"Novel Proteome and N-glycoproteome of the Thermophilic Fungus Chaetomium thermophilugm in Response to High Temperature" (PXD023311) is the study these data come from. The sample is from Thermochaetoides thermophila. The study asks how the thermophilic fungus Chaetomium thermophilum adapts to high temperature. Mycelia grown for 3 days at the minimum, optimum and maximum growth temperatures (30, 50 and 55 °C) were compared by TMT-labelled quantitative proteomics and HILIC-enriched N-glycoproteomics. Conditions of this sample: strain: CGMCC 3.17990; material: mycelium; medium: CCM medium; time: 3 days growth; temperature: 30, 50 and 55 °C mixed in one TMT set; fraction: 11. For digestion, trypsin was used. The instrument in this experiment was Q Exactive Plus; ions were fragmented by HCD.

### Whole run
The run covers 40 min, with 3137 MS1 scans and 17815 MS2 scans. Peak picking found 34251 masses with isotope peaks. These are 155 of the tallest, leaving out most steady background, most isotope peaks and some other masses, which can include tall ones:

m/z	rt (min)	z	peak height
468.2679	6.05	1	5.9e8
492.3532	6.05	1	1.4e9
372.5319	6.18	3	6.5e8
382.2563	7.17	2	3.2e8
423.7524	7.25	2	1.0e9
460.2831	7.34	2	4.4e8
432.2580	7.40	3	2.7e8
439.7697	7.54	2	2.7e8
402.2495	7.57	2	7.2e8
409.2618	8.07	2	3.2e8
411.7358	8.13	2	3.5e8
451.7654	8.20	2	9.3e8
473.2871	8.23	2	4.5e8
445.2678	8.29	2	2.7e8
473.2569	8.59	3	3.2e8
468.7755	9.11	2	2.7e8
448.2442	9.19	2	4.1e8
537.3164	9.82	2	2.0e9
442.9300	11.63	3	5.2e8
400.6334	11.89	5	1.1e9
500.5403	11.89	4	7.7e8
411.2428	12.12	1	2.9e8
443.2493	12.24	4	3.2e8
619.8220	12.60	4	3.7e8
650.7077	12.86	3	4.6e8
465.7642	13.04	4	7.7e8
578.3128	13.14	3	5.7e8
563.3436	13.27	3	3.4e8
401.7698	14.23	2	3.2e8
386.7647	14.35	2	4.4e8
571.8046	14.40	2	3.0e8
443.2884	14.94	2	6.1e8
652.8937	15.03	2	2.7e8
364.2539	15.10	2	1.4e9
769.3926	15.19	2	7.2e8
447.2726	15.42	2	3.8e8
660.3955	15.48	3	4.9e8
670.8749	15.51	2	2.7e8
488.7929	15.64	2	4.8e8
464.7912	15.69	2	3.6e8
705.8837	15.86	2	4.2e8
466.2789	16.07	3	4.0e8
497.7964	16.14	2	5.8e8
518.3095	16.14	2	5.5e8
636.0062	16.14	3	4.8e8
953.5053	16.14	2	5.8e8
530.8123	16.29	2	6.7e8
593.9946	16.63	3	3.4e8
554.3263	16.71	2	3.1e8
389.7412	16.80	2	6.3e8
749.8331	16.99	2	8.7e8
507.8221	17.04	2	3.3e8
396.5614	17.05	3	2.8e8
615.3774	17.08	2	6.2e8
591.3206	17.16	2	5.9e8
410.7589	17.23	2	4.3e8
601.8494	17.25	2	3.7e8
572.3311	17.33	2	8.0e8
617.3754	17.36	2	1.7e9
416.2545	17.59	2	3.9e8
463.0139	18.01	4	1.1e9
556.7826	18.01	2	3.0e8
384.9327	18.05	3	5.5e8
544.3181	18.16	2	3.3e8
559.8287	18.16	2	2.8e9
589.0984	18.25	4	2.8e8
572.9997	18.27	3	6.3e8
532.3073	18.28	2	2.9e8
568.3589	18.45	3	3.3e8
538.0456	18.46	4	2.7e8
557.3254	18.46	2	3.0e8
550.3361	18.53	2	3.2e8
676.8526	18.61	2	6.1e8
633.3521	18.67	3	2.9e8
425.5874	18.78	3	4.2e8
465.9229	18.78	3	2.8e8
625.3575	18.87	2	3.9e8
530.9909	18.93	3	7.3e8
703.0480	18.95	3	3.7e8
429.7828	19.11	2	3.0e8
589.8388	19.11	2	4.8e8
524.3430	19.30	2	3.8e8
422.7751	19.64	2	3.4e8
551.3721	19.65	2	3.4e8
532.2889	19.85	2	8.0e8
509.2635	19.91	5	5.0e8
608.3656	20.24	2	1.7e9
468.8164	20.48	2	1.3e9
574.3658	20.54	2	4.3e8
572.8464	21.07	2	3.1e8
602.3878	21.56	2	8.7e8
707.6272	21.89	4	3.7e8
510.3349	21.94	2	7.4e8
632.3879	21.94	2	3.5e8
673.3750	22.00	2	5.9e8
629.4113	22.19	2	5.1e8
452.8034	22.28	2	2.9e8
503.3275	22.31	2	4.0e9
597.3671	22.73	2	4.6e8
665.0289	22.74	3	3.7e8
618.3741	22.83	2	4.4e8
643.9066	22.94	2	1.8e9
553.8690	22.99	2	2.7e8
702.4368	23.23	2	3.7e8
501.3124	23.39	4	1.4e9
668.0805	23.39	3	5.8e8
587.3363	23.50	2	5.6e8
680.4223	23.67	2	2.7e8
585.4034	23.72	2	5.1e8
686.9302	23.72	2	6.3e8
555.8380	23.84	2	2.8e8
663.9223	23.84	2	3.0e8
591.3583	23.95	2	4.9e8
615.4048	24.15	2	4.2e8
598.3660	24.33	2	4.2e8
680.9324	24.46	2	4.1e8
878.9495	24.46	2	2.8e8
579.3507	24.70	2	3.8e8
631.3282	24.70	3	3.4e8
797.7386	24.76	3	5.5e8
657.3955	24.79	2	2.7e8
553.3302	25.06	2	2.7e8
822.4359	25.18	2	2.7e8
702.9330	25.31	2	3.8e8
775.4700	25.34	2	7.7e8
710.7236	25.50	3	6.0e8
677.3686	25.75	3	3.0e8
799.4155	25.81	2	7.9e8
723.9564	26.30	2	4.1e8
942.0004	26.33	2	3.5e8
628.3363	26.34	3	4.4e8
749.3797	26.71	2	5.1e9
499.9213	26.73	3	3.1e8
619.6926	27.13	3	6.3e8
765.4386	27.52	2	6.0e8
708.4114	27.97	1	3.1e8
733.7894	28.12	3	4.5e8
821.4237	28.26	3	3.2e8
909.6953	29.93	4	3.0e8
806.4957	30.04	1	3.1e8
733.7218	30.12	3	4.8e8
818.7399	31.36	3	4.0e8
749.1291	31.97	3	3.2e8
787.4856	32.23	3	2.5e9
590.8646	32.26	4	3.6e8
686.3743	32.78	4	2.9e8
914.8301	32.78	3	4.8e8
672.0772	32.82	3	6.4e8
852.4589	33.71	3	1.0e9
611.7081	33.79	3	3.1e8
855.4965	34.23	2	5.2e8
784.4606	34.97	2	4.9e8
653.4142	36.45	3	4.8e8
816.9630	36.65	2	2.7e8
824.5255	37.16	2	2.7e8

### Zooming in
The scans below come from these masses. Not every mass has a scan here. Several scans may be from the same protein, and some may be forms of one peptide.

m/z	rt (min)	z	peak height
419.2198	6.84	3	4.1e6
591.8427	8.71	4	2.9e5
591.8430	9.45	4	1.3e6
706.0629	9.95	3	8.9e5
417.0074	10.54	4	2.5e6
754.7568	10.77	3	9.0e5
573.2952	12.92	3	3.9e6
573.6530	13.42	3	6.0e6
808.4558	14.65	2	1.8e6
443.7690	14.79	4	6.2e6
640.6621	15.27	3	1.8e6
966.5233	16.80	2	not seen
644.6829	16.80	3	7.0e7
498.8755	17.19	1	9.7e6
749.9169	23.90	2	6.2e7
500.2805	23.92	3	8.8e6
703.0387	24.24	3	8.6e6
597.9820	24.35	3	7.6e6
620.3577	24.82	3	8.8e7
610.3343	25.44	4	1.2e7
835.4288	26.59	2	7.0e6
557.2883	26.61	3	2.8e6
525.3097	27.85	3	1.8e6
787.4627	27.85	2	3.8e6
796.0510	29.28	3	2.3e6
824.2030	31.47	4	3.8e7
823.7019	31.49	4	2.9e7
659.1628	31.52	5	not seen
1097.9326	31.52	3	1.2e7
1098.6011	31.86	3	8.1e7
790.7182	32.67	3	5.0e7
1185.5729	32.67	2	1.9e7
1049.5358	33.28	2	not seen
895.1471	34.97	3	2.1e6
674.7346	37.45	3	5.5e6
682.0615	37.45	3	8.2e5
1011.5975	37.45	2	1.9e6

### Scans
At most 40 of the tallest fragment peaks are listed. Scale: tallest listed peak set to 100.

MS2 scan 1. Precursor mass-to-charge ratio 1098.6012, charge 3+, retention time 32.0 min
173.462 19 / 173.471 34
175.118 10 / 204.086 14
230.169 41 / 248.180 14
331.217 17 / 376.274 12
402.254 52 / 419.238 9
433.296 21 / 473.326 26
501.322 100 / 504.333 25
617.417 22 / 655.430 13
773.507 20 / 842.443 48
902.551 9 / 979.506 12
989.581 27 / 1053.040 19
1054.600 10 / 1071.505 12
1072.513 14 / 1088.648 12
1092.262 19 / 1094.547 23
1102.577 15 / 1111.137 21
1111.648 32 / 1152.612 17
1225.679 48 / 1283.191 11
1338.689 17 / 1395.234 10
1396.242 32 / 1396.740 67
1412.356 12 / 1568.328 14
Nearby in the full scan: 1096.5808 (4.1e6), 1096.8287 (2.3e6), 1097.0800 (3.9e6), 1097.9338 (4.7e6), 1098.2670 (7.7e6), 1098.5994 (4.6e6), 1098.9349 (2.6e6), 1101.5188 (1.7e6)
Labelled peaks: 376.27 y1; 433.30 y2; 504.33 y3; 617.42 y4; 773.51 y6; 902.55 y7; 989.58 y8; 1088.65 y9; 1054.60 y16 2+; 1111.14 y17 2+; 1225.68 y20 2+; 1283.19 y21 2+; 1396.24 y23 2+; 331.22 b1; 402.25 b2; 501.32 b3; 842.44 b6; 1071.51 b9; 979.51 b15 2+; 1053.04 b16 2+; 1102.58 b17 2+; 473.33 a3; 1092.26 prec-NH3 3+; 230.17 whole tag; 1072.51 b9 isotope; 1396.74 y23 2+ isotope
Sequence: [+229.1629]-TAVPEN[+0.9840]GGDIGK[+229.1629]ETEFVVSEGVLAGK[+229.1629] picked at isotope +2 (prob. 0.90)

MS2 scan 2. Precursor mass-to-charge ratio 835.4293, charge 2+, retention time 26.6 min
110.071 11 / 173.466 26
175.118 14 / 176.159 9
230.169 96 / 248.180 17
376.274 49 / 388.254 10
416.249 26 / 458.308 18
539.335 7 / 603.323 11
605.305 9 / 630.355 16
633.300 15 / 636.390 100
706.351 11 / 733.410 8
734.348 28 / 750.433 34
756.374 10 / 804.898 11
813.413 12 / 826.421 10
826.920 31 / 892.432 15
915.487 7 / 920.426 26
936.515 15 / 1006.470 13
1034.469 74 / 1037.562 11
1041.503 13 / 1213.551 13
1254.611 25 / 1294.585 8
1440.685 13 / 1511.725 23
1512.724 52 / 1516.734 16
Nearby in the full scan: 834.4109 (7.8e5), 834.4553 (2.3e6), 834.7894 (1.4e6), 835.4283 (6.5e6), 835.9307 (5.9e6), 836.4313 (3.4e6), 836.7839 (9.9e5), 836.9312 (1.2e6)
Labelled peaks: 376.27 y1; 539.34 y2; 636.39 y3; 750.43 y4; 936.52 y5; 1037.56 y6; 1254.61 y8; 416.25 b1; 633.30 b3; 734.35 b4; 920.43 b5; 1034.47 b6; 1294.59 b8; 733.41 y4-NH3; 388.25 a1; 605.31 a3; 706.35 a4; 892.43 a5; 1006.47 a6; 826.42 prec-H2O 2+; 826.92 prec-NH3 2+; 230.17 whole tag
Sequence: [+229.1629]-WGC[+57.0215]TWNPYK[+229.1629] (prob. 0.99)

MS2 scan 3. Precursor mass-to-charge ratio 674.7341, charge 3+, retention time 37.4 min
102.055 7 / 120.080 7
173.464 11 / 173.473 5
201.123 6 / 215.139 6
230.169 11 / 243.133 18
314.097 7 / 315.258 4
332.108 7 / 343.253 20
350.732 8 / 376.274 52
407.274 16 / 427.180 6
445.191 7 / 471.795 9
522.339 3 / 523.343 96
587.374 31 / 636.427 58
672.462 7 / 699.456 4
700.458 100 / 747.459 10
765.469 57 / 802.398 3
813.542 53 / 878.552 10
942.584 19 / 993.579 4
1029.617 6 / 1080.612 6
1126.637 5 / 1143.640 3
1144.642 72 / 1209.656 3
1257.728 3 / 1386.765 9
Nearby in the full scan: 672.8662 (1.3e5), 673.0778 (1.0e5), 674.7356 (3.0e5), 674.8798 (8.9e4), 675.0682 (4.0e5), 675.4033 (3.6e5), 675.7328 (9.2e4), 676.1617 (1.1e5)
Labelled peaks: 376.27 y1; 523.34 y2; 636.43 y3; 765.47 y4; 878.55 y5; 993.58 y6; 1080.61 y7; 1209.66 y8; 343.25 b1; 587.37 b3; 700.46 b4; 813.54 b5; 942.58 b6; 1029.62 b7; 1144.64 b8; 1257.73 b9; 1386.77 b10; 747.46 y4-H2O; 1126.64 b8-H2O; 315.26 a1; 672.46 a4; 215.14 internal-LE-CO; 243.13 internal-LE; 314.10 internal-ESD-H2O; 332.11 internal-ESD; 445.19 internal-LESD; 102.06 immonium E; 120.08 immonium F; 230.17 whole tag
Sequence: [+229.1629]-LPFLLESDIELFK[+229.1629] (prob. 0.99)

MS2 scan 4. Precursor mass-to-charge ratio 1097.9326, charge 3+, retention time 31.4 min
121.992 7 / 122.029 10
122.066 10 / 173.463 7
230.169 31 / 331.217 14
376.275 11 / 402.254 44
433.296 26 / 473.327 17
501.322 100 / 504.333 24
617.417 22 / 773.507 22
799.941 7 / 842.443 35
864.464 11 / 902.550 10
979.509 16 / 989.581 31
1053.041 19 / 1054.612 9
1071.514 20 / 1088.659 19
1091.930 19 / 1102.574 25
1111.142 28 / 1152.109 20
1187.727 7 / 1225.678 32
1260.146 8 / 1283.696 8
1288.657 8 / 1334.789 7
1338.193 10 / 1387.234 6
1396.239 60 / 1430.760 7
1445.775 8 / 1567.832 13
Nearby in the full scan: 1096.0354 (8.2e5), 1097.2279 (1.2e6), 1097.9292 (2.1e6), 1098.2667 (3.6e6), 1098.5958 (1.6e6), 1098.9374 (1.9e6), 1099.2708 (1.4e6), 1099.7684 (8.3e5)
Labelled peaks: 376.28 y1; 433.30 y2; 504.33 y3; 617.42 y4; 773.51 y6; 902.55 y7; 989.58 y8; 1088.66 y9; 1187.73 y10; 1334.79 y11; 1111.14 y17 2+; 1225.68 y20 2+; 1396.24 y23 2+; 1445.78 y24 2+; 331.22 b1; 402.25 b2; 501.32 b3; 842.44 b6; 1071.51 b9; 799.94 b12 2+; 864.46 b13 2+; 979.51 b15 2+; 1053.04 b16 2+; 1102.57 b17 2+; 1152.11 b18 2+; 1260.15 b20 2+; 1288.66 b21 2+; 1338.19 b22 2+; 1387.23 y23-H2O 2+; 473.33 a3; 1091.93 prec-H2O 3+; 230.17 whole tag
Sequence: [+229.1629]-TAVPEN[+0.9840]GGDIGK[+229.1629]ETEFVVSEGVLAGK[+229.1629] (prob. 0.98)

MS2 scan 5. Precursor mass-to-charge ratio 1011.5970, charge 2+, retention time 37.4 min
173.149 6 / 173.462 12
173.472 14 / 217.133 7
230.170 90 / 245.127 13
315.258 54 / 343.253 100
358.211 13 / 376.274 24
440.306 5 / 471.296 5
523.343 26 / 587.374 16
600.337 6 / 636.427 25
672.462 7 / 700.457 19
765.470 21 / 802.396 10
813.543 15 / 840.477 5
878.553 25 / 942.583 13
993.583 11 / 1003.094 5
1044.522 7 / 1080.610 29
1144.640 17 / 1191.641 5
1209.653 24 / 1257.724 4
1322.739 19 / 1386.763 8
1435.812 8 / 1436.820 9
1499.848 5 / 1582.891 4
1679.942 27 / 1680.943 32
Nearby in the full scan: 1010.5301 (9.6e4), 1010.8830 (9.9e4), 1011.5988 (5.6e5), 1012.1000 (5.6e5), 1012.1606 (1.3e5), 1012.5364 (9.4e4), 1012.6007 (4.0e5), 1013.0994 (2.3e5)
Same neutral mass as scan 3, at another charge and at about the same time. Shared peaks include that scan's y1, y2, y3, y4, y5, y6, y7 and y8.
Labelled peaks: 376.27 y1; 523.34 y2; 636.43 y3; 765.47 y4; 878.55 y5; 993.58 y6; 1080.61 y7; 1209.65 y8; 1322.74 y9; 1435.81 y10; 1582.89 y11; 1679.94 y12; 840.48 y12 2+; 343.25 b1; 440.31 b2; 587.37 b3; 700.46 b4; 813.54 b5; 942.58 b6; 1144.64 b8; 1257.72 b9; 1386.76 b10; 1499.85 b11; 1191.64 y8-H2O; 315.26 a1; 672.46 a4; 217.13 internal-PF-CO; 245.13 internal-PF; 358.21 internal-PFL; 471.30 internal-PFLL; 600.34 internal-PFLLE; 230.17 whole tag; 1436.82 y10 isotope; 1680.94 y12 isotope
Sequence: [+229.1629]-LPFLLESDIELFK[+229.1629] (prob. 0.99)

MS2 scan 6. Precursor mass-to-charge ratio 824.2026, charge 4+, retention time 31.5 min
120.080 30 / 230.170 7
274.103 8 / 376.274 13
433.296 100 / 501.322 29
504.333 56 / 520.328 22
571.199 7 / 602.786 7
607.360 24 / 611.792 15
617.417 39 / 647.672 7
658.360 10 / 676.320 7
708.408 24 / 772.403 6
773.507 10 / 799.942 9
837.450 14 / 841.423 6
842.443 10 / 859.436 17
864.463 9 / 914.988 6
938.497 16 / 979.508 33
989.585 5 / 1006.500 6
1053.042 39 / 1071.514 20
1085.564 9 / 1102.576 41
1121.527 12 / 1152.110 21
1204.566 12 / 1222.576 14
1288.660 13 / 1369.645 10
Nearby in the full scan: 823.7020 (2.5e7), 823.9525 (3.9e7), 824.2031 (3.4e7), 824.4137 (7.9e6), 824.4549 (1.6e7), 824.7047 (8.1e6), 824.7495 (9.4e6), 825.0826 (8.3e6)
Labelled peaks: 376.27 y1; 433.30 y2; 504.33 y3; 617.42 y4; 773.51 y6; 989.59 y8; 501.32 b3; 842.44 b6; 1071.51 b9; 799.94 b12 2+; 864.46 b13 2+; 914.99 b14 2+; 979.51 b15 2+; 1053.04 b16 2+; 1102.58 b17 2+; 1152.11 b18 2+; 1288.66 b21 2+; 274.10 internal-SEG; 571.20 internal-PEN[+0.9840]GGD; 120.08 immonium F; 230.17 whole tag
Sequence: [+229.1629]-TAVPEN[+0.9840]GGDIGK[+229.1629]ETEFVVSEGVLAGK[+229.1629] picked at isotope +2 (prob. 0.90)

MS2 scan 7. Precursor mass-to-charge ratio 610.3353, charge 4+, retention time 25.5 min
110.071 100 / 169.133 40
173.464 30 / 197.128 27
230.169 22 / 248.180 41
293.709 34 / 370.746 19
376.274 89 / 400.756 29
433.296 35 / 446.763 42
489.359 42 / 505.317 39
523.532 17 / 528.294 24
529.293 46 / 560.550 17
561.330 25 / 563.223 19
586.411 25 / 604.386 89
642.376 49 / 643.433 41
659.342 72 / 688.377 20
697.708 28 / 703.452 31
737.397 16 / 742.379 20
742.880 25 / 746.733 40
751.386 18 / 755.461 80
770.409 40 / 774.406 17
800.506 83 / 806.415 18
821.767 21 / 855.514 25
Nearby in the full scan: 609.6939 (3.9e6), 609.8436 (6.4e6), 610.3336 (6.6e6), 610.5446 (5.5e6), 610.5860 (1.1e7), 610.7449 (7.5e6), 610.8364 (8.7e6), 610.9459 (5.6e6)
Labelled peaks: 376.27 y1; 505.32 y2; 604.39 y3; 703.45 y4; 800.51 y5; 400.76 y5 2+; 561.33 y8 2+; 529.29 b3; 642.38 b4; 755.46 b5; 446.76 b6 2+; 528.29 b7 2+; 659.34 b9 2+; 751.39 b11 2+; 742.38 b11-H2O 2+; 169.13 internal-PV-CO; 197.13 internal-PV; 563.22 internal-HYFD; 110.07 immonium H; 230.17 whole tag; 742.88 b11-H2O 2+ isotope
Sequence: [+229.1629]-ANNLLHYFDPSHPVVEK[+229.1629] (prob. 0.99)

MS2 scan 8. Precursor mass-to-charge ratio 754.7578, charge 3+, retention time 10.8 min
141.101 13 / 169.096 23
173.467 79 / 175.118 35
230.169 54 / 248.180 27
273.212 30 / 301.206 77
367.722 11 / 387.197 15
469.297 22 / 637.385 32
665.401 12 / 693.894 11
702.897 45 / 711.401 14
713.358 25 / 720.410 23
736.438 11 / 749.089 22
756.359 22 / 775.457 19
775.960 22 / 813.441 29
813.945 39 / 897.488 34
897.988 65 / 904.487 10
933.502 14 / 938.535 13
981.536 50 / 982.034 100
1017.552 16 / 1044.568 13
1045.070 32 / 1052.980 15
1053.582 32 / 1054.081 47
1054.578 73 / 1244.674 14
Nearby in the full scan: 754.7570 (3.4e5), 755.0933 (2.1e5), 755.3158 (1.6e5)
Labelled peaks: 175.12 y1; 387.20 y3; 713.36 y6; 1244.67 y9; 813.44 y14 2+; 897.49 y16 2+; 981.54 y18 2+; 301.21 b1; 469.30 b3; 637.39 b5; 775.46 b13 2+; 938.54 b16 2+; 1044.57 b18 2+; 1053.58 y7-NH3; 273.21 a1; 749.09 prec-NH3 3+; 230.17 whole tag; 775.96 b13 2+ isotope; 813.95 y14 2+ isotope; 897.99 y16 2+ isotope; 982.03 y18 2+ isotope
Sequence: [+229.1629]-APAPAPAAAASSK[+229.1629]PTQPDR (prob. 0.90)

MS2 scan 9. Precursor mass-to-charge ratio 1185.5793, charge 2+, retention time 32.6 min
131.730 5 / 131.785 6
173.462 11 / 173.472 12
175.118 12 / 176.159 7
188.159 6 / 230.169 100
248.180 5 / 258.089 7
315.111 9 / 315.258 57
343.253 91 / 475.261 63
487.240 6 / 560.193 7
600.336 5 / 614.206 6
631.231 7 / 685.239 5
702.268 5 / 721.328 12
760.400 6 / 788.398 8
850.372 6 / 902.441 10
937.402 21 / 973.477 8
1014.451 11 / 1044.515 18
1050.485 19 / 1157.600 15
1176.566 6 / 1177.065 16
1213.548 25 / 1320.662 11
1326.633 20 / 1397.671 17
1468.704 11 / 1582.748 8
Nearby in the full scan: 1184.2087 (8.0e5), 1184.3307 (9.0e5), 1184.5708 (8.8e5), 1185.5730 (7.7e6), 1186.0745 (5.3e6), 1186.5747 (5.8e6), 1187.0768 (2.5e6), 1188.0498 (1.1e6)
Labelled peaks: 175.12 y1; 475.26 y5; 721.33 y7; 850.37 y8; 937.40 y9; 1050.49 y10; 1213.55 y11; 1326.63 y12; 1397.67 y13; 1468.70 y14; 1582.75 y15; 1014.45 y19 2+; 343.25 b1; 600.34 b3; 788.40 b5; 902.44 b6; 973.48 b7; 1044.52 b8; 1157.60 b9; 1320.66 b10; 315.26 a1; 760.40 a5; 1176.57 prec-H2O 2+; 1177.07 prec-NH3 2+; 258.09 internal-PC[+57.0215]; 315.11 internal-PC[+57.0215]G; 560.19 internal-PC[+57.0215]GMN; 631.23 internal-PC[+57.0215]GMNA; 230.17 whole tag
Sequence: [+229.1629]-LPC[+57.0215]GMNAALYLSEMDATGAR (prob. 0.99)

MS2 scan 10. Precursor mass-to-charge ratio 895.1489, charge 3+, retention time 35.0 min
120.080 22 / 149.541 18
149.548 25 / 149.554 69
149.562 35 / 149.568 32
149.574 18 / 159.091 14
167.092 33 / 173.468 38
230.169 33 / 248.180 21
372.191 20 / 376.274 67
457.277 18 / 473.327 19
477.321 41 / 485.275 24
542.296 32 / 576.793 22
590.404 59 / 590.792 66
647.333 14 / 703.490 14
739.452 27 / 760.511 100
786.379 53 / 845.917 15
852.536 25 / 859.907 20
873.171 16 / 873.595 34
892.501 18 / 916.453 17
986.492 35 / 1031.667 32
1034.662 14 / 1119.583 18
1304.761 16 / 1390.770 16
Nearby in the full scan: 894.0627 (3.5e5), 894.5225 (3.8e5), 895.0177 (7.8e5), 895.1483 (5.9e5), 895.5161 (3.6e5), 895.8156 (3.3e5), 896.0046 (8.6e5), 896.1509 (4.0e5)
Labelled peaks: 376.27 y1; 739.45 y4; 852.54 y5; 1390.77 y9; 986.49 b7; 590.79 b8 2+; 647.33 b9 2+; 786.38 b11 2+; 859.91 b12 2+; 916.45 b13 2+; 120.08 immonium F; 230.17 whole tag
Sequence: [+229.1629]-QVSPESEH[+57.0215]IYDFILSLYK[+229.1629] (prob. 0.40); alternatively something else (prob. 0.60)

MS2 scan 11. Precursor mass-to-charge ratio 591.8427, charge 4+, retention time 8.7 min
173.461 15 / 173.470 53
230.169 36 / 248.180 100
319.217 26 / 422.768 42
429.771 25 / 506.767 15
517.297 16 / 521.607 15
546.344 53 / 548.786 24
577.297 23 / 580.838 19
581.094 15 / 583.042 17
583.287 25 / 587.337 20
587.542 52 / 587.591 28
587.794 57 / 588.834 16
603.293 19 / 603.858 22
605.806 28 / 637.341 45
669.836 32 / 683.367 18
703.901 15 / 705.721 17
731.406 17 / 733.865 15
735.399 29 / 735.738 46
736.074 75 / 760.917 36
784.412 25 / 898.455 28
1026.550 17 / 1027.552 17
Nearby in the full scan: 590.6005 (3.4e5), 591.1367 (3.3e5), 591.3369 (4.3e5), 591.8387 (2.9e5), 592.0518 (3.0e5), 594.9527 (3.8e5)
Labelled peaks: 546.34 y5 2+; 603.86 y6 2+; 703.90 y8 2+; 760.92 y9 2+; 422.77 b4 2+; 637.34 b8 2+; 587.34 prec-H2O 4+; 587.59 prec-NH3 4+; 230.17 whole tag
Sequence: [+229.1629]-K[+229.1629]AADNAEN[+0.9840]ETQK[+229.1629]K[+229.1629] (prob. 0.50); alternatively something else (prob. 0.50)

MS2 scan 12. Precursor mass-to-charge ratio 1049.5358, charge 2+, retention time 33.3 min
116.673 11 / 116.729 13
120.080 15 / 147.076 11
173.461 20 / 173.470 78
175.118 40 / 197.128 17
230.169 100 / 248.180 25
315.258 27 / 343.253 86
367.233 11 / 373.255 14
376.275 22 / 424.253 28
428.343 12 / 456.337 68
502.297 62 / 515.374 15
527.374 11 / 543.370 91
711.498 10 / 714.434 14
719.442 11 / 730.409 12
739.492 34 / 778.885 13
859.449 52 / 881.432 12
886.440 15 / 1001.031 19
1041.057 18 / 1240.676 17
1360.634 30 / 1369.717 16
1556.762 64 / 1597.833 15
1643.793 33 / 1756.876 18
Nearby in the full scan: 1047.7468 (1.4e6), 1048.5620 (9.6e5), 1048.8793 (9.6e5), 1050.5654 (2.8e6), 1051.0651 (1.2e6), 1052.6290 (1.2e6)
Labelled peaks: none
Sequence: unidentified

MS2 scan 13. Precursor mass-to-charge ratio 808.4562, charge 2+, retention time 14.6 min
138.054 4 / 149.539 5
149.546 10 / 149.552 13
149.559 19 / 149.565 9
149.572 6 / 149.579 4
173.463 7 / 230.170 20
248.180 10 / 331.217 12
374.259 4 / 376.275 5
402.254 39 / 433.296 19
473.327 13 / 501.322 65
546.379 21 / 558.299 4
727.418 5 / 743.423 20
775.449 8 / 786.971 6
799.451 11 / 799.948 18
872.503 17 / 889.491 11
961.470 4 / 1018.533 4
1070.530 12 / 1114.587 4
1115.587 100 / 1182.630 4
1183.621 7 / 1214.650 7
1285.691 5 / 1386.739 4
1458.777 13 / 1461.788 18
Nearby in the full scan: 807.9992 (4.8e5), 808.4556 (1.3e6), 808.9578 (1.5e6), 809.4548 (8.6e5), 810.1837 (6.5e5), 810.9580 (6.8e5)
Relative to scan 4, this peptide measures about 1675.88 Da lighter. Shared peaks include scan 4's b1, b2, b3, y1 and y2. Shifted by that mass, divided by the ion's charge: scan 4's y23 2+ to 558.30 (y9 2+ here).
Labelled peaks: 376.28 y1; 433.30 y2; 546.38 y3; 775.45 y6; 889.49 y7; 1018.53 y8; 1115.59 y9; 558.30 y9 2+; 1214.65 y10; 1285.69 y11; 331.22 b1; 402.25 b2; 501.32 b3; 727.42 b5; 1070.53 b9; 1183.62 b10; 374.26 a2; 473.33 a3; 799.45 prec-H2O 2+; 799.95 prec-NH3 2+; 230.17 whole tag
Sequence: [+229.1629]-TAVPENGGDIGK[+229.1629] (prob. 0.99)

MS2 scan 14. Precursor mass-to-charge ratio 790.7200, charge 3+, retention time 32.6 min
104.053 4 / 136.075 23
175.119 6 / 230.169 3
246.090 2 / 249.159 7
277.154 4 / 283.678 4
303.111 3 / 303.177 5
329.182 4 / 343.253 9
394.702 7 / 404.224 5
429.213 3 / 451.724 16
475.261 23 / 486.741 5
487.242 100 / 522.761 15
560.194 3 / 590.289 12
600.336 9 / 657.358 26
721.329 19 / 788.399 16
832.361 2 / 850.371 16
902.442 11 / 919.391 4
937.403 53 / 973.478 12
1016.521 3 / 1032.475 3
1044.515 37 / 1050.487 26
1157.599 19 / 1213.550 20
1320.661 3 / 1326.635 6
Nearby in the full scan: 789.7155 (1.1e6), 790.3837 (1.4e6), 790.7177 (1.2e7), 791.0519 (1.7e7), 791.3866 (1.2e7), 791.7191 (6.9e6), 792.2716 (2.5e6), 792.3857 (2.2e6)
The same neutral mass as scan 9, at another charge and at about the same time. The peaks in common include scan 9's y1, y5, y7, y8, y9, y10, y11 and y12.
Labelled peaks: 175.12 y1; 303.18 y3; 404.22 y4; 475.26 y5; 590.29 y6; 721.33 y7; 850.37 y8; 937.40 y9; 1050.49 y10; 1213.55 y11; 1326.64 y12; 343.25 b1; 600.34 b3; 657.36 b4; 788.40 b5; 902.44 b6; 973.48 b7; 1044.52 b8; 1157.60 b9; 1320.66 b10; 832.36 y8-H2O; 919.39 y9-H2O; 1032.48 y10-H2O; 1016.52 a8; 246.09 internal-MN; 249.16 internal-LY-CO; 277.15 internal-LY; 303.11 internal-GMN; 560.19 internal-PC[+57.0215]GMN; 104.05 immonium M; 136.08 immonium Y; 230.17 whole tag
Sequence: [+229.1629]-LPC[+57.0215]GMNAALYLSEMDATGAR (prob. 0.99)

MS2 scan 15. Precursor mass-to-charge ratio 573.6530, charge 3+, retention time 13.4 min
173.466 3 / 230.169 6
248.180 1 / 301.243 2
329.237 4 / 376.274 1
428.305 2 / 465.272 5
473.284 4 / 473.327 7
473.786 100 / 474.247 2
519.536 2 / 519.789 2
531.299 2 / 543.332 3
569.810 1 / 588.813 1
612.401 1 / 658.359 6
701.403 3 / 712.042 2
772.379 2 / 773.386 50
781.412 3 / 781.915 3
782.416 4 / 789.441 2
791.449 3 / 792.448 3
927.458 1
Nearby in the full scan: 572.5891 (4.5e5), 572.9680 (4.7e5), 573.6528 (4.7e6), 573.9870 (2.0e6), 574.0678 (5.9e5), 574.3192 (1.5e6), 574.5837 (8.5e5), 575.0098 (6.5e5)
Labelled peaks: 376.27 y1; 473.33 y2; 473.79 y6 2+; 531.30 y7 2+; 588.81 y8 2+; 329.24 b1; 428.31 b2; 543.33 b3; 658.36 b4; 773.39 b5; 927.46 b7; 612.40 y3-NH3; 465.27 y6-NH3 2+; 301.24 a1; 474.25 internal-PGYR; 230.17 whole tag
Sequence: [+229.1629]-VVDDDPGYRPK[+229.1629] (prob. 0.99)

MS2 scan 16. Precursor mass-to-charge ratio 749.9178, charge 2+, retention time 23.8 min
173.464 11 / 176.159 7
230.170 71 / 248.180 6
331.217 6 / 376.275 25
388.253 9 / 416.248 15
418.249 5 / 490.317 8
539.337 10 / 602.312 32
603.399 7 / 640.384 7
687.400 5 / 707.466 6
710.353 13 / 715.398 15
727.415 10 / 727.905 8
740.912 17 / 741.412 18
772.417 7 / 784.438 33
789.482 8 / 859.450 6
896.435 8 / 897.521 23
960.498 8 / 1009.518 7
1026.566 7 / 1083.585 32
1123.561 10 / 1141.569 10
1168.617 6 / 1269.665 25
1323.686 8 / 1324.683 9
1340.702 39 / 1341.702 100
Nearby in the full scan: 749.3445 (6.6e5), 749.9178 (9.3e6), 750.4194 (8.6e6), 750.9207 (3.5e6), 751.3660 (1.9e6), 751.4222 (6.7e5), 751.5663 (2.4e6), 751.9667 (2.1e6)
Labelled peaks: 376.28 y1; 539.34 y2; 640.38 y3; 727.42 y4; 784.44 y5; 897.52 y6; 1026.57 y7; 1083.59 y8; 416.25 b1; 602.31 b3; 715.40 b4; 772.42 b5; 859.45 b6; 960.50 b7; 1123.56 b8; 388.25 a1; 687.40 a4; 740.91 prec-H2O 2+; 230.17 whole tag; 741.41 prec-H2O 2+ isotope
Sequence: [+229.1629]-WGEIGSTYK[+229.1629] (prob. 0.99)

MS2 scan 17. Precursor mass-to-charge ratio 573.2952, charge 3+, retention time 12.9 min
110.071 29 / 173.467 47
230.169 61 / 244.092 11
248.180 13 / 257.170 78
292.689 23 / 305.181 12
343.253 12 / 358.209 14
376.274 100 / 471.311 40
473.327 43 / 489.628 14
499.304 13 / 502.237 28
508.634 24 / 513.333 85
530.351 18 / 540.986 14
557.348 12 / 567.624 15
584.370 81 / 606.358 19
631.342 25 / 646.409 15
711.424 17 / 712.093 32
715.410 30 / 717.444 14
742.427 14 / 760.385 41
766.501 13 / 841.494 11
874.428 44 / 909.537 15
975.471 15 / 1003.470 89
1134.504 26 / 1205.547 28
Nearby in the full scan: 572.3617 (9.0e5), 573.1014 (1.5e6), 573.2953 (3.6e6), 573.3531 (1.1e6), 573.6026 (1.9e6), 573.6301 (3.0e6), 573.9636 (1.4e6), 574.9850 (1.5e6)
Labelled peaks: 376.27 y1; 513.33 y2; 257.17 y2 2+; 584.37 y3; 292.69 y3 2+; 715.41 y4; 358.21 y4 2+; 343.25 b1; 471.31 b2; 631.34 b3; 760.39 b4; 874.43 b5; 1003.47 b6; 1134.50 b7; 1205.55 b8; 975.47 a6; 567.62 prec-NH3 3+; 244.09 internal-EN; 110.07 immonium H; 230.17 whole tag
Sequence: [+229.1629]-LQC[+57.0215]ENEMAHK[+229.1629] (prob. 0.99)

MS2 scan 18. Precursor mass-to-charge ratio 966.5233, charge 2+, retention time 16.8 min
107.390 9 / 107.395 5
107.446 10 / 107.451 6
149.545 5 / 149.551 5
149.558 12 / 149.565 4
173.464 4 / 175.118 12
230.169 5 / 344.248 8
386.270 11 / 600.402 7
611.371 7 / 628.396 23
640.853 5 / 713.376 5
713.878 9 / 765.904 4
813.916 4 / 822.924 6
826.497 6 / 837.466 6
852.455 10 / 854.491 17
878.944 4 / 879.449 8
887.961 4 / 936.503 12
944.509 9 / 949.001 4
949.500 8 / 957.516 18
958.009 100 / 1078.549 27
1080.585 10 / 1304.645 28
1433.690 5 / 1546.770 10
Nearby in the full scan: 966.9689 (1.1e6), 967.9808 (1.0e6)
Labelled peaks: 175.12 y1; 852.46 y7; 1078.55 y9; 1304.65 y11; 1433.69 y12; 1546.77 y13; 386.27 b1; 628.40 b3; 854.49 b5; 1080.59 b7; 640.85 b9 2+; 765.90 b11 2+; 822.92 b12 2+; 611.37 b3-NH3; 837.47 b5-NH3; 713.38 b10-H2O 2+; 713.88 b10-NH3 2+; 813.92 b12-H2O 2+; 600.40 a3; 826.50 a5; 957.52 prec-H2O 2+; 958.01 prec-NH3 2+; 230.17 whole tag
Sequence: [+229.1629]-RIEPEPEVTYSNLR (prob. 0.99)

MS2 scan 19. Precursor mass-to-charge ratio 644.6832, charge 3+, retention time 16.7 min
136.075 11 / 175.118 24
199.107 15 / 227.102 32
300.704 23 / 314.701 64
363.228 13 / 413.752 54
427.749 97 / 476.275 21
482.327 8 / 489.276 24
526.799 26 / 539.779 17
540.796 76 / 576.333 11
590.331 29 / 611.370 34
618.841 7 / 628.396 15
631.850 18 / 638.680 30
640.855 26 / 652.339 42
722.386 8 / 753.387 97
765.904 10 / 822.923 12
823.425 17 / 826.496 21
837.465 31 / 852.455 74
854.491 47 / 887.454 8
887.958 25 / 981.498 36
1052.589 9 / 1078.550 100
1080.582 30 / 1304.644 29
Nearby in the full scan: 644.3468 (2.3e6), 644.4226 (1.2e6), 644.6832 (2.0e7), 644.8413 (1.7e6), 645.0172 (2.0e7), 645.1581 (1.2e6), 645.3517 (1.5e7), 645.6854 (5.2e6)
Same neutral mass as scan 18, at another charge and at about the same time. Shared peaks include that scan's b7, b9 2+, b11 2+, b12 2+, y1, y7, y9 and y11.
Labelled peaks: 175.12 y1; 489.28 y4; 652.34 y5; 753.39 y6; 852.46 y7; 981.50 y8; 1078.55 y9; 539.78 y9 2+; 1304.64 y11; 628.40 b3; 314.70 b3 2+; 363.23 b4 2+; 854.49 b5; 427.75 b5 2+; 476.28 b6 2+; 1080.58 b7; 540.80 b7 2+; 590.33 b8 2+; 640.86 b9 2+; 722.39 b10 2+; 765.90 b11 2+; 822.92 b12 2+; 482.33 b2-NH3; 611.37 b3-NH3; 837.47 b5-NH3; 631.85 b9-H2O 2+; 826.50 a5; 1052.59 a7; 638.68 prec-H2O 3+; 199.11 internal-EP-CO; 227.10 internal-EP; 136.08 immonium Y; 823.43 b12 2+ isotope
Sequence: [+229.1629]-RIEPEPEVTYSNLR (prob. 0.99)

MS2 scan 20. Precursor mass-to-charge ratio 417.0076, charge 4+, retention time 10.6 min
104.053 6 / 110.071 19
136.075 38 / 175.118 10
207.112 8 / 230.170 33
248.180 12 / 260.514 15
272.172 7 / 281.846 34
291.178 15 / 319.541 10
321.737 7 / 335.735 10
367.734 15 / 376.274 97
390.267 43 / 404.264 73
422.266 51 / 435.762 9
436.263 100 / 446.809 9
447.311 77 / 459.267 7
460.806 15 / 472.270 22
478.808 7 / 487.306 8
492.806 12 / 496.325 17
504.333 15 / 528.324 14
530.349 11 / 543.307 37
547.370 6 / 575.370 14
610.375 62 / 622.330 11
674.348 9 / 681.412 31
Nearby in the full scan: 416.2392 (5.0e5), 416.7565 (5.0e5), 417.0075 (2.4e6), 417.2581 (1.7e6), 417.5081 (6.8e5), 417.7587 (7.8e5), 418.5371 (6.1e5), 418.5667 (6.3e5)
Labelled peaks: 376.27 y1; 447.31 y2; 610.38 y3; 681.41 y4; 367.73 b2 2+; 436.26 b3 2+; 291.18 b3 3+; 492.81 b4 2+; 528.32 b5 2+; 104.05 immonium M; 110.07 immonium H; 136.08 immonium Y; 230.17 whole tag
Sequence: [+229.1629]-K[+229.1629]M[+15.9949]HLAYAK[+229.1629] (prob. 0.99)

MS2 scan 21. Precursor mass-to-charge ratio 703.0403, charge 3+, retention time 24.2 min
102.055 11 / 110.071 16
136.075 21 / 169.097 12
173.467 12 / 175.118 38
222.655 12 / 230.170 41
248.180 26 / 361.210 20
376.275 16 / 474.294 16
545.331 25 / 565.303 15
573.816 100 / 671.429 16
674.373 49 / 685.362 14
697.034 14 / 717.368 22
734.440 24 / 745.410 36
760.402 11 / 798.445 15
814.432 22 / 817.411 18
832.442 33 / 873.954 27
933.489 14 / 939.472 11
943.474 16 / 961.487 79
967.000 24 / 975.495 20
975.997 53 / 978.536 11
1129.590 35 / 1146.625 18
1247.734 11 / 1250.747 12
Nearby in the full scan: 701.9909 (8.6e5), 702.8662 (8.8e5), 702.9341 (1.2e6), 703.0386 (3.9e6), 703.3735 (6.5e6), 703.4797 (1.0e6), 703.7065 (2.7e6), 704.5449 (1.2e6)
Labelled peaks: 175.12 y1; 222.66 y3 2+; 978.54 y7; 1146.63 y9; 573.82 y9 2+; 717.37 y12 2+; 817.41 y14 2+; 873.95 y15 2+; 361.21 b1; 474.29 b2; 545.33 b3; 674.37 b4; 745.41 b5; 832.44 b6; 961.49 b7; 967.00 b15 2+; 685.36 y5-NH3; 798.45 y6-NH3; 565.30 y9-NH3 2+; 814.43 b6-H2O; 943.47 b7-H2O; 933.49 a7; 697.03 prec-H2O 3+; 169.10 internal-PA; 102.06 immonium E; 136.08 immonium Y; 230.17 whole tag
Sequence: [+229.1629]-MLAEASEPAYLEEIRR (prob. 0.99)

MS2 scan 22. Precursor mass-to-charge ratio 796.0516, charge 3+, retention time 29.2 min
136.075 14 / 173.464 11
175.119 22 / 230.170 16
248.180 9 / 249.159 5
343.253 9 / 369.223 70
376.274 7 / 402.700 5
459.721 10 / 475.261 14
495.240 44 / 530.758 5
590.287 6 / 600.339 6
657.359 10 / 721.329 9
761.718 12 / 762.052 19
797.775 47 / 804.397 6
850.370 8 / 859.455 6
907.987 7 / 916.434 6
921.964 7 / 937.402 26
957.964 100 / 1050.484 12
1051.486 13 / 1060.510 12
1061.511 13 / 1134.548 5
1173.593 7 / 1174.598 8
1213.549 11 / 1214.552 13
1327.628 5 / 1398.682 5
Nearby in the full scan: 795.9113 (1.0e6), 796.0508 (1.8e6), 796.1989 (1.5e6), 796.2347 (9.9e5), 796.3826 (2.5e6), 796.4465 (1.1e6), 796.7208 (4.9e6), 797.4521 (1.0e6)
Relative to scan 9, the neutral mass is about 15.99 Da heavier. The peaks in common include that scan's b3, y1, y5, y7, y8, y9, y10 and y11. Shifted by that mass: that scan's b5 to 804.40, b8 to 1060.51, b9 to 1173.59.
Labelled peaks: 175.12 y1; 475.26 y5; 590.29 y6; 721.33 y7; 850.37 y8; 937.40 y9; 1050.48 y10; 1213.55 y11; 343.25 b1; 600.34 b3; 657.36 b4; 804.40 b5; 1060.51 b8; 1173.59 b9; 136.08 immonium Y; 230.17 whole tag; 1051.49 y10 isotope; 1061.51 b8 isotope; 1174.60 b9 isotope; 1214.55 y11 isotope
Sequence: [+229.1629]-LPC[+57.0215]GM[+15.9949]NAALYLSEMDATGAR (prob. 0.99)

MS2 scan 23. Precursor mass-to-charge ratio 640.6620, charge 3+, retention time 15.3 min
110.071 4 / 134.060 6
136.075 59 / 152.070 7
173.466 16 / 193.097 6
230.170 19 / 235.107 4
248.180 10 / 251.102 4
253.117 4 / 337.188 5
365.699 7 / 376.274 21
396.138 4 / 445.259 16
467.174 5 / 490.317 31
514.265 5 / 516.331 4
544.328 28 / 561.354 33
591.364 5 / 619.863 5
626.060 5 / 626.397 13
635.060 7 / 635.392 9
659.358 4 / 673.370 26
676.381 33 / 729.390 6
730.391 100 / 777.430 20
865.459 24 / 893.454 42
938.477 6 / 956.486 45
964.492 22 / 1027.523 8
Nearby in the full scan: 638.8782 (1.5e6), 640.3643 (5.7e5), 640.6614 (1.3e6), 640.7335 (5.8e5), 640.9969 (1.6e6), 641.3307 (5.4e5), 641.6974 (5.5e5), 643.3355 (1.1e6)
Labelled peaks: none
Sequence: no peptide assigned

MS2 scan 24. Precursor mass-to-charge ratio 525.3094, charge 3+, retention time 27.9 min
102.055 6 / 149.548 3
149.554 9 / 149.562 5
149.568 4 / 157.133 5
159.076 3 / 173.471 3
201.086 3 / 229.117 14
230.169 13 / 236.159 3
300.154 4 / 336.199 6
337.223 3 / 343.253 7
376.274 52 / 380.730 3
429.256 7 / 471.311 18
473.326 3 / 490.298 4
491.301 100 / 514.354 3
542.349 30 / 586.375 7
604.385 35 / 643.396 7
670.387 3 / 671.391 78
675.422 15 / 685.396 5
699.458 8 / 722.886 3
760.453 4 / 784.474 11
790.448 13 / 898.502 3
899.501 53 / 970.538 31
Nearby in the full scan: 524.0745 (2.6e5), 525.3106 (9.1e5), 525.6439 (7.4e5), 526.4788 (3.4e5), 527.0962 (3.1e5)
Labelled peaks: 376.27 y1; 491.30 y2; 604.39 y3; 675.42 y4; 790.45 y5; 343.25 b1; 471.31 b2; 542.35 b3; 671.39 b4; 784.47 b5; 899.50 b6; 970.54 b7; 586.38 y3-H2O; 514.35 a3; 643.40 a4; 201.09 internal-AE; 229.12 internal-LD; 300.15 internal-LDA; 102.06 immonium E; 230.17 whole tag
Sequence: [+229.1629]-IQAELDALDK[+229.1629] (prob. 0.99)

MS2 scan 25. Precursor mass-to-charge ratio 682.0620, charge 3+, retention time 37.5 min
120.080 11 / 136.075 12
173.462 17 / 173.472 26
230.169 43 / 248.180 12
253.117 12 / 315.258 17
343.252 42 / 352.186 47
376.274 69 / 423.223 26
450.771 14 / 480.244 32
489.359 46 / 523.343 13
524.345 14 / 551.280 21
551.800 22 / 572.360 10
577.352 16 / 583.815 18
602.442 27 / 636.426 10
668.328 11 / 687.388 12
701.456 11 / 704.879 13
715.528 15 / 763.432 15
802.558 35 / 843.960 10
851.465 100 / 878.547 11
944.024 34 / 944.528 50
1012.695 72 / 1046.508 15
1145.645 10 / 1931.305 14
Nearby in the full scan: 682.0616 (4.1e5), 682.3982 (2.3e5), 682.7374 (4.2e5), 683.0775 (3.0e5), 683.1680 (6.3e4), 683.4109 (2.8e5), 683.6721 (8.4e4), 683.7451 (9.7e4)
Against scan 3, this peptide measures about 21.98 Da heavier. Shared peaks include scan 3's b1, y1, y2, y3 and y5.
Labelled peaks: 376.27 y1; 523.34 y2; 636.43 y3; 878.55 y5; 551.80 y7 2+; 851.47 y12 2+; 343.25 b1; 315.26 a1; 120.08 immonium F; 230.17 whole tag
Sequence: [+229.1629]-LPFLLESDIELFK[+229.1629], carrying a sodium ion in place of a proton (+21.982 Da) at an undetermined site (prob. 0.90)

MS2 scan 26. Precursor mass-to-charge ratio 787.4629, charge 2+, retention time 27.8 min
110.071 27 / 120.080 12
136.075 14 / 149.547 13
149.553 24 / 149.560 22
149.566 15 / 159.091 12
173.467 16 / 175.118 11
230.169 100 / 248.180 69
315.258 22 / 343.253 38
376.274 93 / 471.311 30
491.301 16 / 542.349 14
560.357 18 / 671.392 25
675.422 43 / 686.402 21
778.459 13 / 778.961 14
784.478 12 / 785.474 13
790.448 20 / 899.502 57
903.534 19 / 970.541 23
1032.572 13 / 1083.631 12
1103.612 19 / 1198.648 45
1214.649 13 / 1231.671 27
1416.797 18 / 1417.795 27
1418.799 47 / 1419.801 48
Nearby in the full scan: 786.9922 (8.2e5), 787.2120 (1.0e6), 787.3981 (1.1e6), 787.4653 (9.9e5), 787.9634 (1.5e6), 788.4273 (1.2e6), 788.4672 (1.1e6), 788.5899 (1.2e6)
Same neutral mass as scan 24, at another charge and at about the same time. Recurring here: scan 24's b4, b5, b6, b7, y1, y2, y4 and y5.
Labelled peaks: 376.27 y1; 491.30 y2; 675.42 y4; 790.45 y5; 903.53 y6; 1032.57 y7; 1103.61 y8; 1231.67 y9; 343.25 b1; 471.31 b2; 542.35 b3; 671.39 b4; 784.48 b5; 899.50 b6; 970.54 b7; 1083.63 b8; 1198.65 b9; 1214.65 y9-NH3; 315.26 a1; 778.46 prec-H2O 2+; 230.17 whole tag; 778.96 prec-H2O 2+ isotope
Sequence: [+229.1629]-IQAELDALDK[+229.1629] (prob. 0.99)

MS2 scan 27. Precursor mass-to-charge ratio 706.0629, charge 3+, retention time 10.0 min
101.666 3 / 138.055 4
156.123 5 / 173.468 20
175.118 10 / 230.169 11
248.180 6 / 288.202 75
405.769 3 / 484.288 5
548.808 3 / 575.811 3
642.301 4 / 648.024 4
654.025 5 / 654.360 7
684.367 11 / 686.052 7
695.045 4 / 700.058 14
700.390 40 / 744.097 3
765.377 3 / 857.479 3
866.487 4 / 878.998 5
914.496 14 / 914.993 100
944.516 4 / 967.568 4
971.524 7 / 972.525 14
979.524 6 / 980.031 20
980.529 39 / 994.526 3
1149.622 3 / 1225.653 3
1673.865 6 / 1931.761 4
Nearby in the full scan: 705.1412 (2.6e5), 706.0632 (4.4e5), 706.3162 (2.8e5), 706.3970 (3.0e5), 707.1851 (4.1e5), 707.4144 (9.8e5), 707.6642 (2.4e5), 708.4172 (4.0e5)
Labelled peaks: 175.12 y1; 288.20 y2; 765.38 y10 2+; 967.57 b4; 484.29 b4 2+; 548.81 b5 2+; 1225.65 b6; 857.48 b8 2+; 914.99 b9 2+; 700.06 prec-H2O 3+; 700.39 prec-NH3 3+; 230.17 whole tag
Sequence: [+229.1629]-K[+229.1629]NHEEEMK[+229.1629]DLR (prob. 0.99)

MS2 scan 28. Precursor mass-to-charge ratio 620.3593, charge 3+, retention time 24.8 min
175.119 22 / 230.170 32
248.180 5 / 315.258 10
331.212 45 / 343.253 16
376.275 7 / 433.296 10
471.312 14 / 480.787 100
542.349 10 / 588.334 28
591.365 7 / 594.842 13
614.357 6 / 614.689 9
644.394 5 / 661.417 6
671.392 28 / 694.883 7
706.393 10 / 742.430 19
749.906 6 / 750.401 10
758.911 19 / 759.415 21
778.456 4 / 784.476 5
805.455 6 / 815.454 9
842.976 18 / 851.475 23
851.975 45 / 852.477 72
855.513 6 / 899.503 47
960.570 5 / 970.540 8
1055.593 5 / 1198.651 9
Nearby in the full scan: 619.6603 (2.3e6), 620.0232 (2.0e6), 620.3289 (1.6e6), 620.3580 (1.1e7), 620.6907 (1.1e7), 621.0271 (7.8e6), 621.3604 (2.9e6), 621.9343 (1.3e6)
Against scan 26, the neutral mass is about 285.14 Da heavier. The peaks in common include that scan's b1, b2, b3, b4, b5, b6, b7 and b9. Moved by the same mass: that scan's y1 to 661.42 (y3 here), y4 to 960.57 (y6 here).
Labelled peaks: 175.12 y1; 661.42 y3; 331.21 y3 2+; 960.57 y6; 480.79 y6 2+; 594.84 y8 2+; 694.88 y10 2+; 758.91 y11 2+; 343.25 b1; 471.31 b2; 542.35 b3; 671.39 b4; 784.48 b5; 899.50 b6; 970.54 b7; 1198.65 b9; 778.46 b10 2+; 842.98 b11 2+; 644.39 y3-NH3; 759.42 y4-NH3; 749.91 y11-H2O 2+; 750.40 y11-NH3 2+; 315.26 a1; 614.36 prec-H2O 3+; 614.69 prec-NH3 3+; 230.17 whole tag
Sequence: [+229.1629]-IQAELDALDK[+229.1629]ER (prob. 0.99)
Another precursor seems to contribute: [+229.1629]-QLGVDIAEVDGTGK[+229.1629], 3+, precursor 620.69. Ions: 376.28 y1; 433.30 y2; 591.37 y4; 706.39 y5; 742.43 b5; 805.46 y6; 855.51 b6; 1055.59 b8

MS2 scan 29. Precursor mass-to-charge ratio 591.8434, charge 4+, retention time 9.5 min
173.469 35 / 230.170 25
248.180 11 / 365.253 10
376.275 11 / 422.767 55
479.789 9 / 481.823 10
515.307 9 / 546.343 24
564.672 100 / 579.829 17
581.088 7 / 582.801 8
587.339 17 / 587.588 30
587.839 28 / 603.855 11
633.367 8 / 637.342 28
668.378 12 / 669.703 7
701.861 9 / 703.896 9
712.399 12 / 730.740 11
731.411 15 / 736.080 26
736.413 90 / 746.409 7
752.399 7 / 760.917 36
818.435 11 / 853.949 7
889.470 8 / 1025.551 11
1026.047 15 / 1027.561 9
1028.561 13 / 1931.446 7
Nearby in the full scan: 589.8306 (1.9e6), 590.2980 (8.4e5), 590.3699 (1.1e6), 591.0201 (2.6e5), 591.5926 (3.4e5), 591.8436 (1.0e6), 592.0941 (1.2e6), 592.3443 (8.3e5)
Labelled peaks: 376.28 y1; 481.82 y4 2+; 546.34 y5 2+; 603.86 y6 2+; 668.38 y7 2+; 703.90 y8 2+; 760.92 y9 2+; 818.44 y10 2+; 853.95 y11 2+; 889.47 y12 2+; 365.25 b3 2+; 422.77 b4 2+; 479.79 b5 2+; 515.31 b6 2+; 579.83 b7 2+; 637.34 b8 2+; 701.86 b9 2+; 587.34 prec-H2O 4+; 587.59 prec-NH3 4+; 230.17 whole tag; 587.84 prec-NH3 4+ isotope
Sequence: [+229.1629]-K[+229.1629]AADNAEN[+0.9840]ETQK[+229.1629]K[+229.1629] (prob. 0.99)

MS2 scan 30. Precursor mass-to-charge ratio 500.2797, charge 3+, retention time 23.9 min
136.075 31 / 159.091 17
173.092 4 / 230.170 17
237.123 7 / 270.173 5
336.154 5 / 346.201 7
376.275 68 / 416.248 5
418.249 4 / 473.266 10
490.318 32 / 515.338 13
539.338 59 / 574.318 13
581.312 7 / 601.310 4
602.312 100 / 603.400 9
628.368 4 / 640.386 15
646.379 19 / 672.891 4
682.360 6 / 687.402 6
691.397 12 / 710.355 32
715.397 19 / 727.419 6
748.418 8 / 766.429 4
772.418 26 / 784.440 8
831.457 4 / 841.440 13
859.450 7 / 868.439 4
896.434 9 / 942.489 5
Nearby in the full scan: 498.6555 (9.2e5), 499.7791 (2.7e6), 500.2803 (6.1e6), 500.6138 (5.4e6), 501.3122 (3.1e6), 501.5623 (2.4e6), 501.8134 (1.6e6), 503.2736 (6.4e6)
Same neutral mass as scan 16, in a different charge state and at about the same time. Recurring here: scan 16's b4, b5, b6, y1, y2, y3, y4 and y5.
Labelled peaks: 376.28 y1; 539.34 y2; 270.17 y2 2+; 640.39 y3; 727.42 y4; 784.44 y5; 416.25 b1; 473.27 b2; 602.31 b3; 715.40 b4; 772.42 b5; 859.45 b6; 766.43 y5-H2O; 841.44 b6-H2O; 942.49 b7-H2O; 574.32 a3; 687.40 a4; 831.46 a6; 136.08 immonium Y; 159.09 immonium W; 230.17 whole tag
Sequence: [+229.1629]-WGEIGSTYK[+229.1629] (prob. 0.99)

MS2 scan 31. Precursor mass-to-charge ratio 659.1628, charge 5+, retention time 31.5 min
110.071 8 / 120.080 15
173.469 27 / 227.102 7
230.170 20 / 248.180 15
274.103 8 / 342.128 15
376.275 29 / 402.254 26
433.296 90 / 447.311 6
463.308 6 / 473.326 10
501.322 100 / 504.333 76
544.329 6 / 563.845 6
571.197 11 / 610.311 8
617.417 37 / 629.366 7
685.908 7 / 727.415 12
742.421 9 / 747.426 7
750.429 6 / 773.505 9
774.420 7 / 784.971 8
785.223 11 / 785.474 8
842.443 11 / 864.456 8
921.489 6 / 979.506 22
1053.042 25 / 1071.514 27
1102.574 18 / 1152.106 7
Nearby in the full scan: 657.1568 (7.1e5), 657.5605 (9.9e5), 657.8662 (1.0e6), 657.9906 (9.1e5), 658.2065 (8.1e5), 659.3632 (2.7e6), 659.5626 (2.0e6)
Same neutral mass as scan 4, in a different charge state and at about the same time. Recurring here: scan 4's b16 2+, b17 2+, b18 2+, y1, y2, y3, y4 and y6.
Labelled peaks: 376.28 y1; 433.30 y2; 504.33 y3; 617.42 y4; 773.51 y6; 402.25 b2; 501.32 b3; 727.42 b5; 842.44 b6; 1071.51 b9; 864.46 b13 2+; 979.51 b15 2+; 1053.04 b16 2+; 1102.57 b17 2+; 1152.11 b18 2+; 774.42 y13-NH3 2+; 473.33 a3; 227.10 internal-PE; 274.10 internal-SEG; 342.13 internal-PEN[+0.9840]; 544.33 internal-GK[+229.1629]E; 571.20 internal-PEN[+0.9840]GGD; 120.08 immonium F; 230.17 whole tag
Sequence: [+229.1629]-TAVPEN[+0.9840]GGDIGK[+229.1629]ETEFVVSEGVLAGK[+229.1629] (prob. 0.99)

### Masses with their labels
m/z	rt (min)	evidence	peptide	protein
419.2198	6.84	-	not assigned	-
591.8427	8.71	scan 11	[+229.1629]-K[+229.1629]AADNAEN[+0.9840]ETQK[+229.1629]K[+229.1629] (uncertain)	Dipeptidyl peptidase 3 (G0S0D1), if the peptide is right
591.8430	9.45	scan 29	[+229.1629]-K[+229.1629]AADNAEN[+0.9840]ETQK[+229.1629]K[+229.1629]	Dipeptidyl peptidase 3 (G0S0D1)
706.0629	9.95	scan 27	[+229.1629]-K[+229.1629]NHEEEMK[+229.1629]DLR	KRT10 of Homo sapiens (or a close relative), a contaminant
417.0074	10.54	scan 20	[+229.1629]-K[+229.1629]M[+15.9949]HLAYAK[+229.1629]	Dipeptidyl peptidase 3 (G0S0D1)
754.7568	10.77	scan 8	[+229.1629]-APAPAPAAAASSK[+229.1629]PTQPDR	Nuclear segregation protein (Bfr1)-like protein (G0S3P7)
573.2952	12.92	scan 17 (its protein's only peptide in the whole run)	[+229.1629]-LQC[+57.0215]ENEMAHK[+229.1629]	J domain-containing protein (G0RZ42) (rests on one peptide)
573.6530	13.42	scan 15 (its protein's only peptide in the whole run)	[+229.1629]-VVDDDPGYRPK[+229.1629]	Uncharacterized protein (G0S9K3) (rests on one peptide)
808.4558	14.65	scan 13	[+229.1629]-TAVPENGGDIGK[+229.1629]	Dipeptidyl peptidase 3 (G0S0D1)
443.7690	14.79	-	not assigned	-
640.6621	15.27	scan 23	not assigned	-
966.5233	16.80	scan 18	[+229.1629]-RIEPEPEVTYSNLR	Glucanase (G0S9G3)
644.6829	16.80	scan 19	[+229.1629]-RIEPEPEVTYSNLR	Glucanase (G0S9G3)
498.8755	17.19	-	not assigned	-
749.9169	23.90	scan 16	[+229.1629]-WGEIGSTYK[+229.1629]	Glucanase (G0S9G3)
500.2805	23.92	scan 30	[+229.1629]-WGEIGSTYK[+229.1629]	Glucanase (G0S9G3)
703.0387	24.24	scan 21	[+229.1629]-MLAEASEPAYLEEIRR	Nuclear segregation protein (Bfr1)-like protein (G0S3P7)
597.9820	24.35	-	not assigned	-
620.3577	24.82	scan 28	[+229.1629]-IQAELDALDK[+229.1629]ER	Nuclear segregation protein (Bfr1)-like protein (G0S3P7)
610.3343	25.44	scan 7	[+229.1629]-ANNLLHYFDPSHPVVEK[+229.1629]	Nuclear segregation protein (Bfr1)-like protein (G0S3P7)
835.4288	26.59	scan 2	[+229.1629]-WGC[+57.0215]TWNPYK[+229.1629]	Glucanase (G0S9G3)
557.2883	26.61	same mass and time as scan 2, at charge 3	[+229.1629]-WGC[+57.0215]TWNPYK[+229.1629]	Glucanase (G0S9G3)
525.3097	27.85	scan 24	[+229.1629]-IQAELDALDK[+229.1629]	Nuclear segregation protein (Bfr1)-like protein (G0S3P7)
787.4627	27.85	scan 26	[+229.1629]-IQAELDALDK[+229.1629]	Nuclear segregation protein (Bfr1)-like protein (G0S3P7)
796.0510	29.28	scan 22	[+229.1629]-LPC[+57.0215]GM[+15.9949]NAALYLSEMDATGAR	Glucanase (G0S9G3)
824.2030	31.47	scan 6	[+229.1629]-TAVPEN[+0.9840]GGDIGK[+229.1629]ETEFVVSEGVLAGK[+229.1629] picked at isotope +2	Dipeptidyl peptidase 3 (G0S0D1)
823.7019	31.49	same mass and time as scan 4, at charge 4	[+229.1629]-TAVPEN[+0.9840]GGDIGK[+229.1629]ETEFVVSEGVLAGK[+229.1629]	Dipeptidyl peptidase 3 (G0S0D1)
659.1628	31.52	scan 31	[+229.1629]-TAVPEN[+0.9840]GGDIGK[+229.1629]ETEFVVSEGVLAGK[+229.1629]	Dipeptidyl peptidase 3 (G0S0D1)
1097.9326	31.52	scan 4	[+229.1629]-TAVPEN[+0.9840]GGDIGK[+229.1629]ETEFVVSEGVLAGK[+229.1629]	Dipeptidyl peptidase 3 (G0S0D1)
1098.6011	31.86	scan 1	[+229.1629]-TAVPEN[+0.9840]GGDIGK[+229.1629]ETEFVVSEGVLAGK[+229.1629] picked at isotope +2	Dipeptidyl peptidase 3 (G0S0D1)
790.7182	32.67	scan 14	[+229.1629]-LPC[+57.0215]GMNAALYLSEMDATGAR	Glucanase (G0S9G3)
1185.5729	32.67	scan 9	[+229.1629]-LPC[+57.0215]GMNAALYLSEMDATGAR	Glucanase (G0S9G3)
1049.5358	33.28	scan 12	not assigned	-
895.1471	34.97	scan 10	[+229.1629]-QVSPESEH[+57.0215]IYDFILSLYK[+229.1629] (only a guess)	Dipeptidyl peptidase 3 (G0S0D1), if the peptide is right
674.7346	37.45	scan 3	[+229.1629]-LPFLLESDIELFK[+229.1629]	Dipeptidyl peptidase 3 (G0S0D1)
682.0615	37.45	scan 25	[+229.1629]-LPFLLESDIELFK[+229.1629] with a sodium ion in place of a proton (+21.982 Da); the site is not settled	Dipeptidyl peptidase 3 (G0S0D1)
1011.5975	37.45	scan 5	[+229.1629]-LPFLLESDIELFK[+229.1629]	Dipeptidyl peptidase 3 (G0S0D1)

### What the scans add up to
- Scans 1, 3, 4, 5, 6, 13, 20, 25, 29 and 31: 5 peptides of Dipeptidyl peptidase 3 (CTHT_0009590, G0S0D1, Chaetomium thermophilum). These scans cover residues 216-241, 263-282 and 421-433 of its 717 residues. Scans 10 and 11 may belong here too.
- Scans 2, 9, 14, 16, 18, 19, 22 and 30: 4 peptides of Glucanase (CTHT_0045780, G0S9G3, Chaetomium thermophilum). These scans cover residues 152-171, 251-259 and 392-414 of its 425 residues.
- Scans 7, 8, 21, 24, 26 and 28: 5 peptides of Nuclear segregation protein (Bfr1)-like protein (CTHT_0030150, G0S3P7, Chaetomium thermophilum). These scans cover residues 10-28, 207-218 and 294-326 of its 506 residues.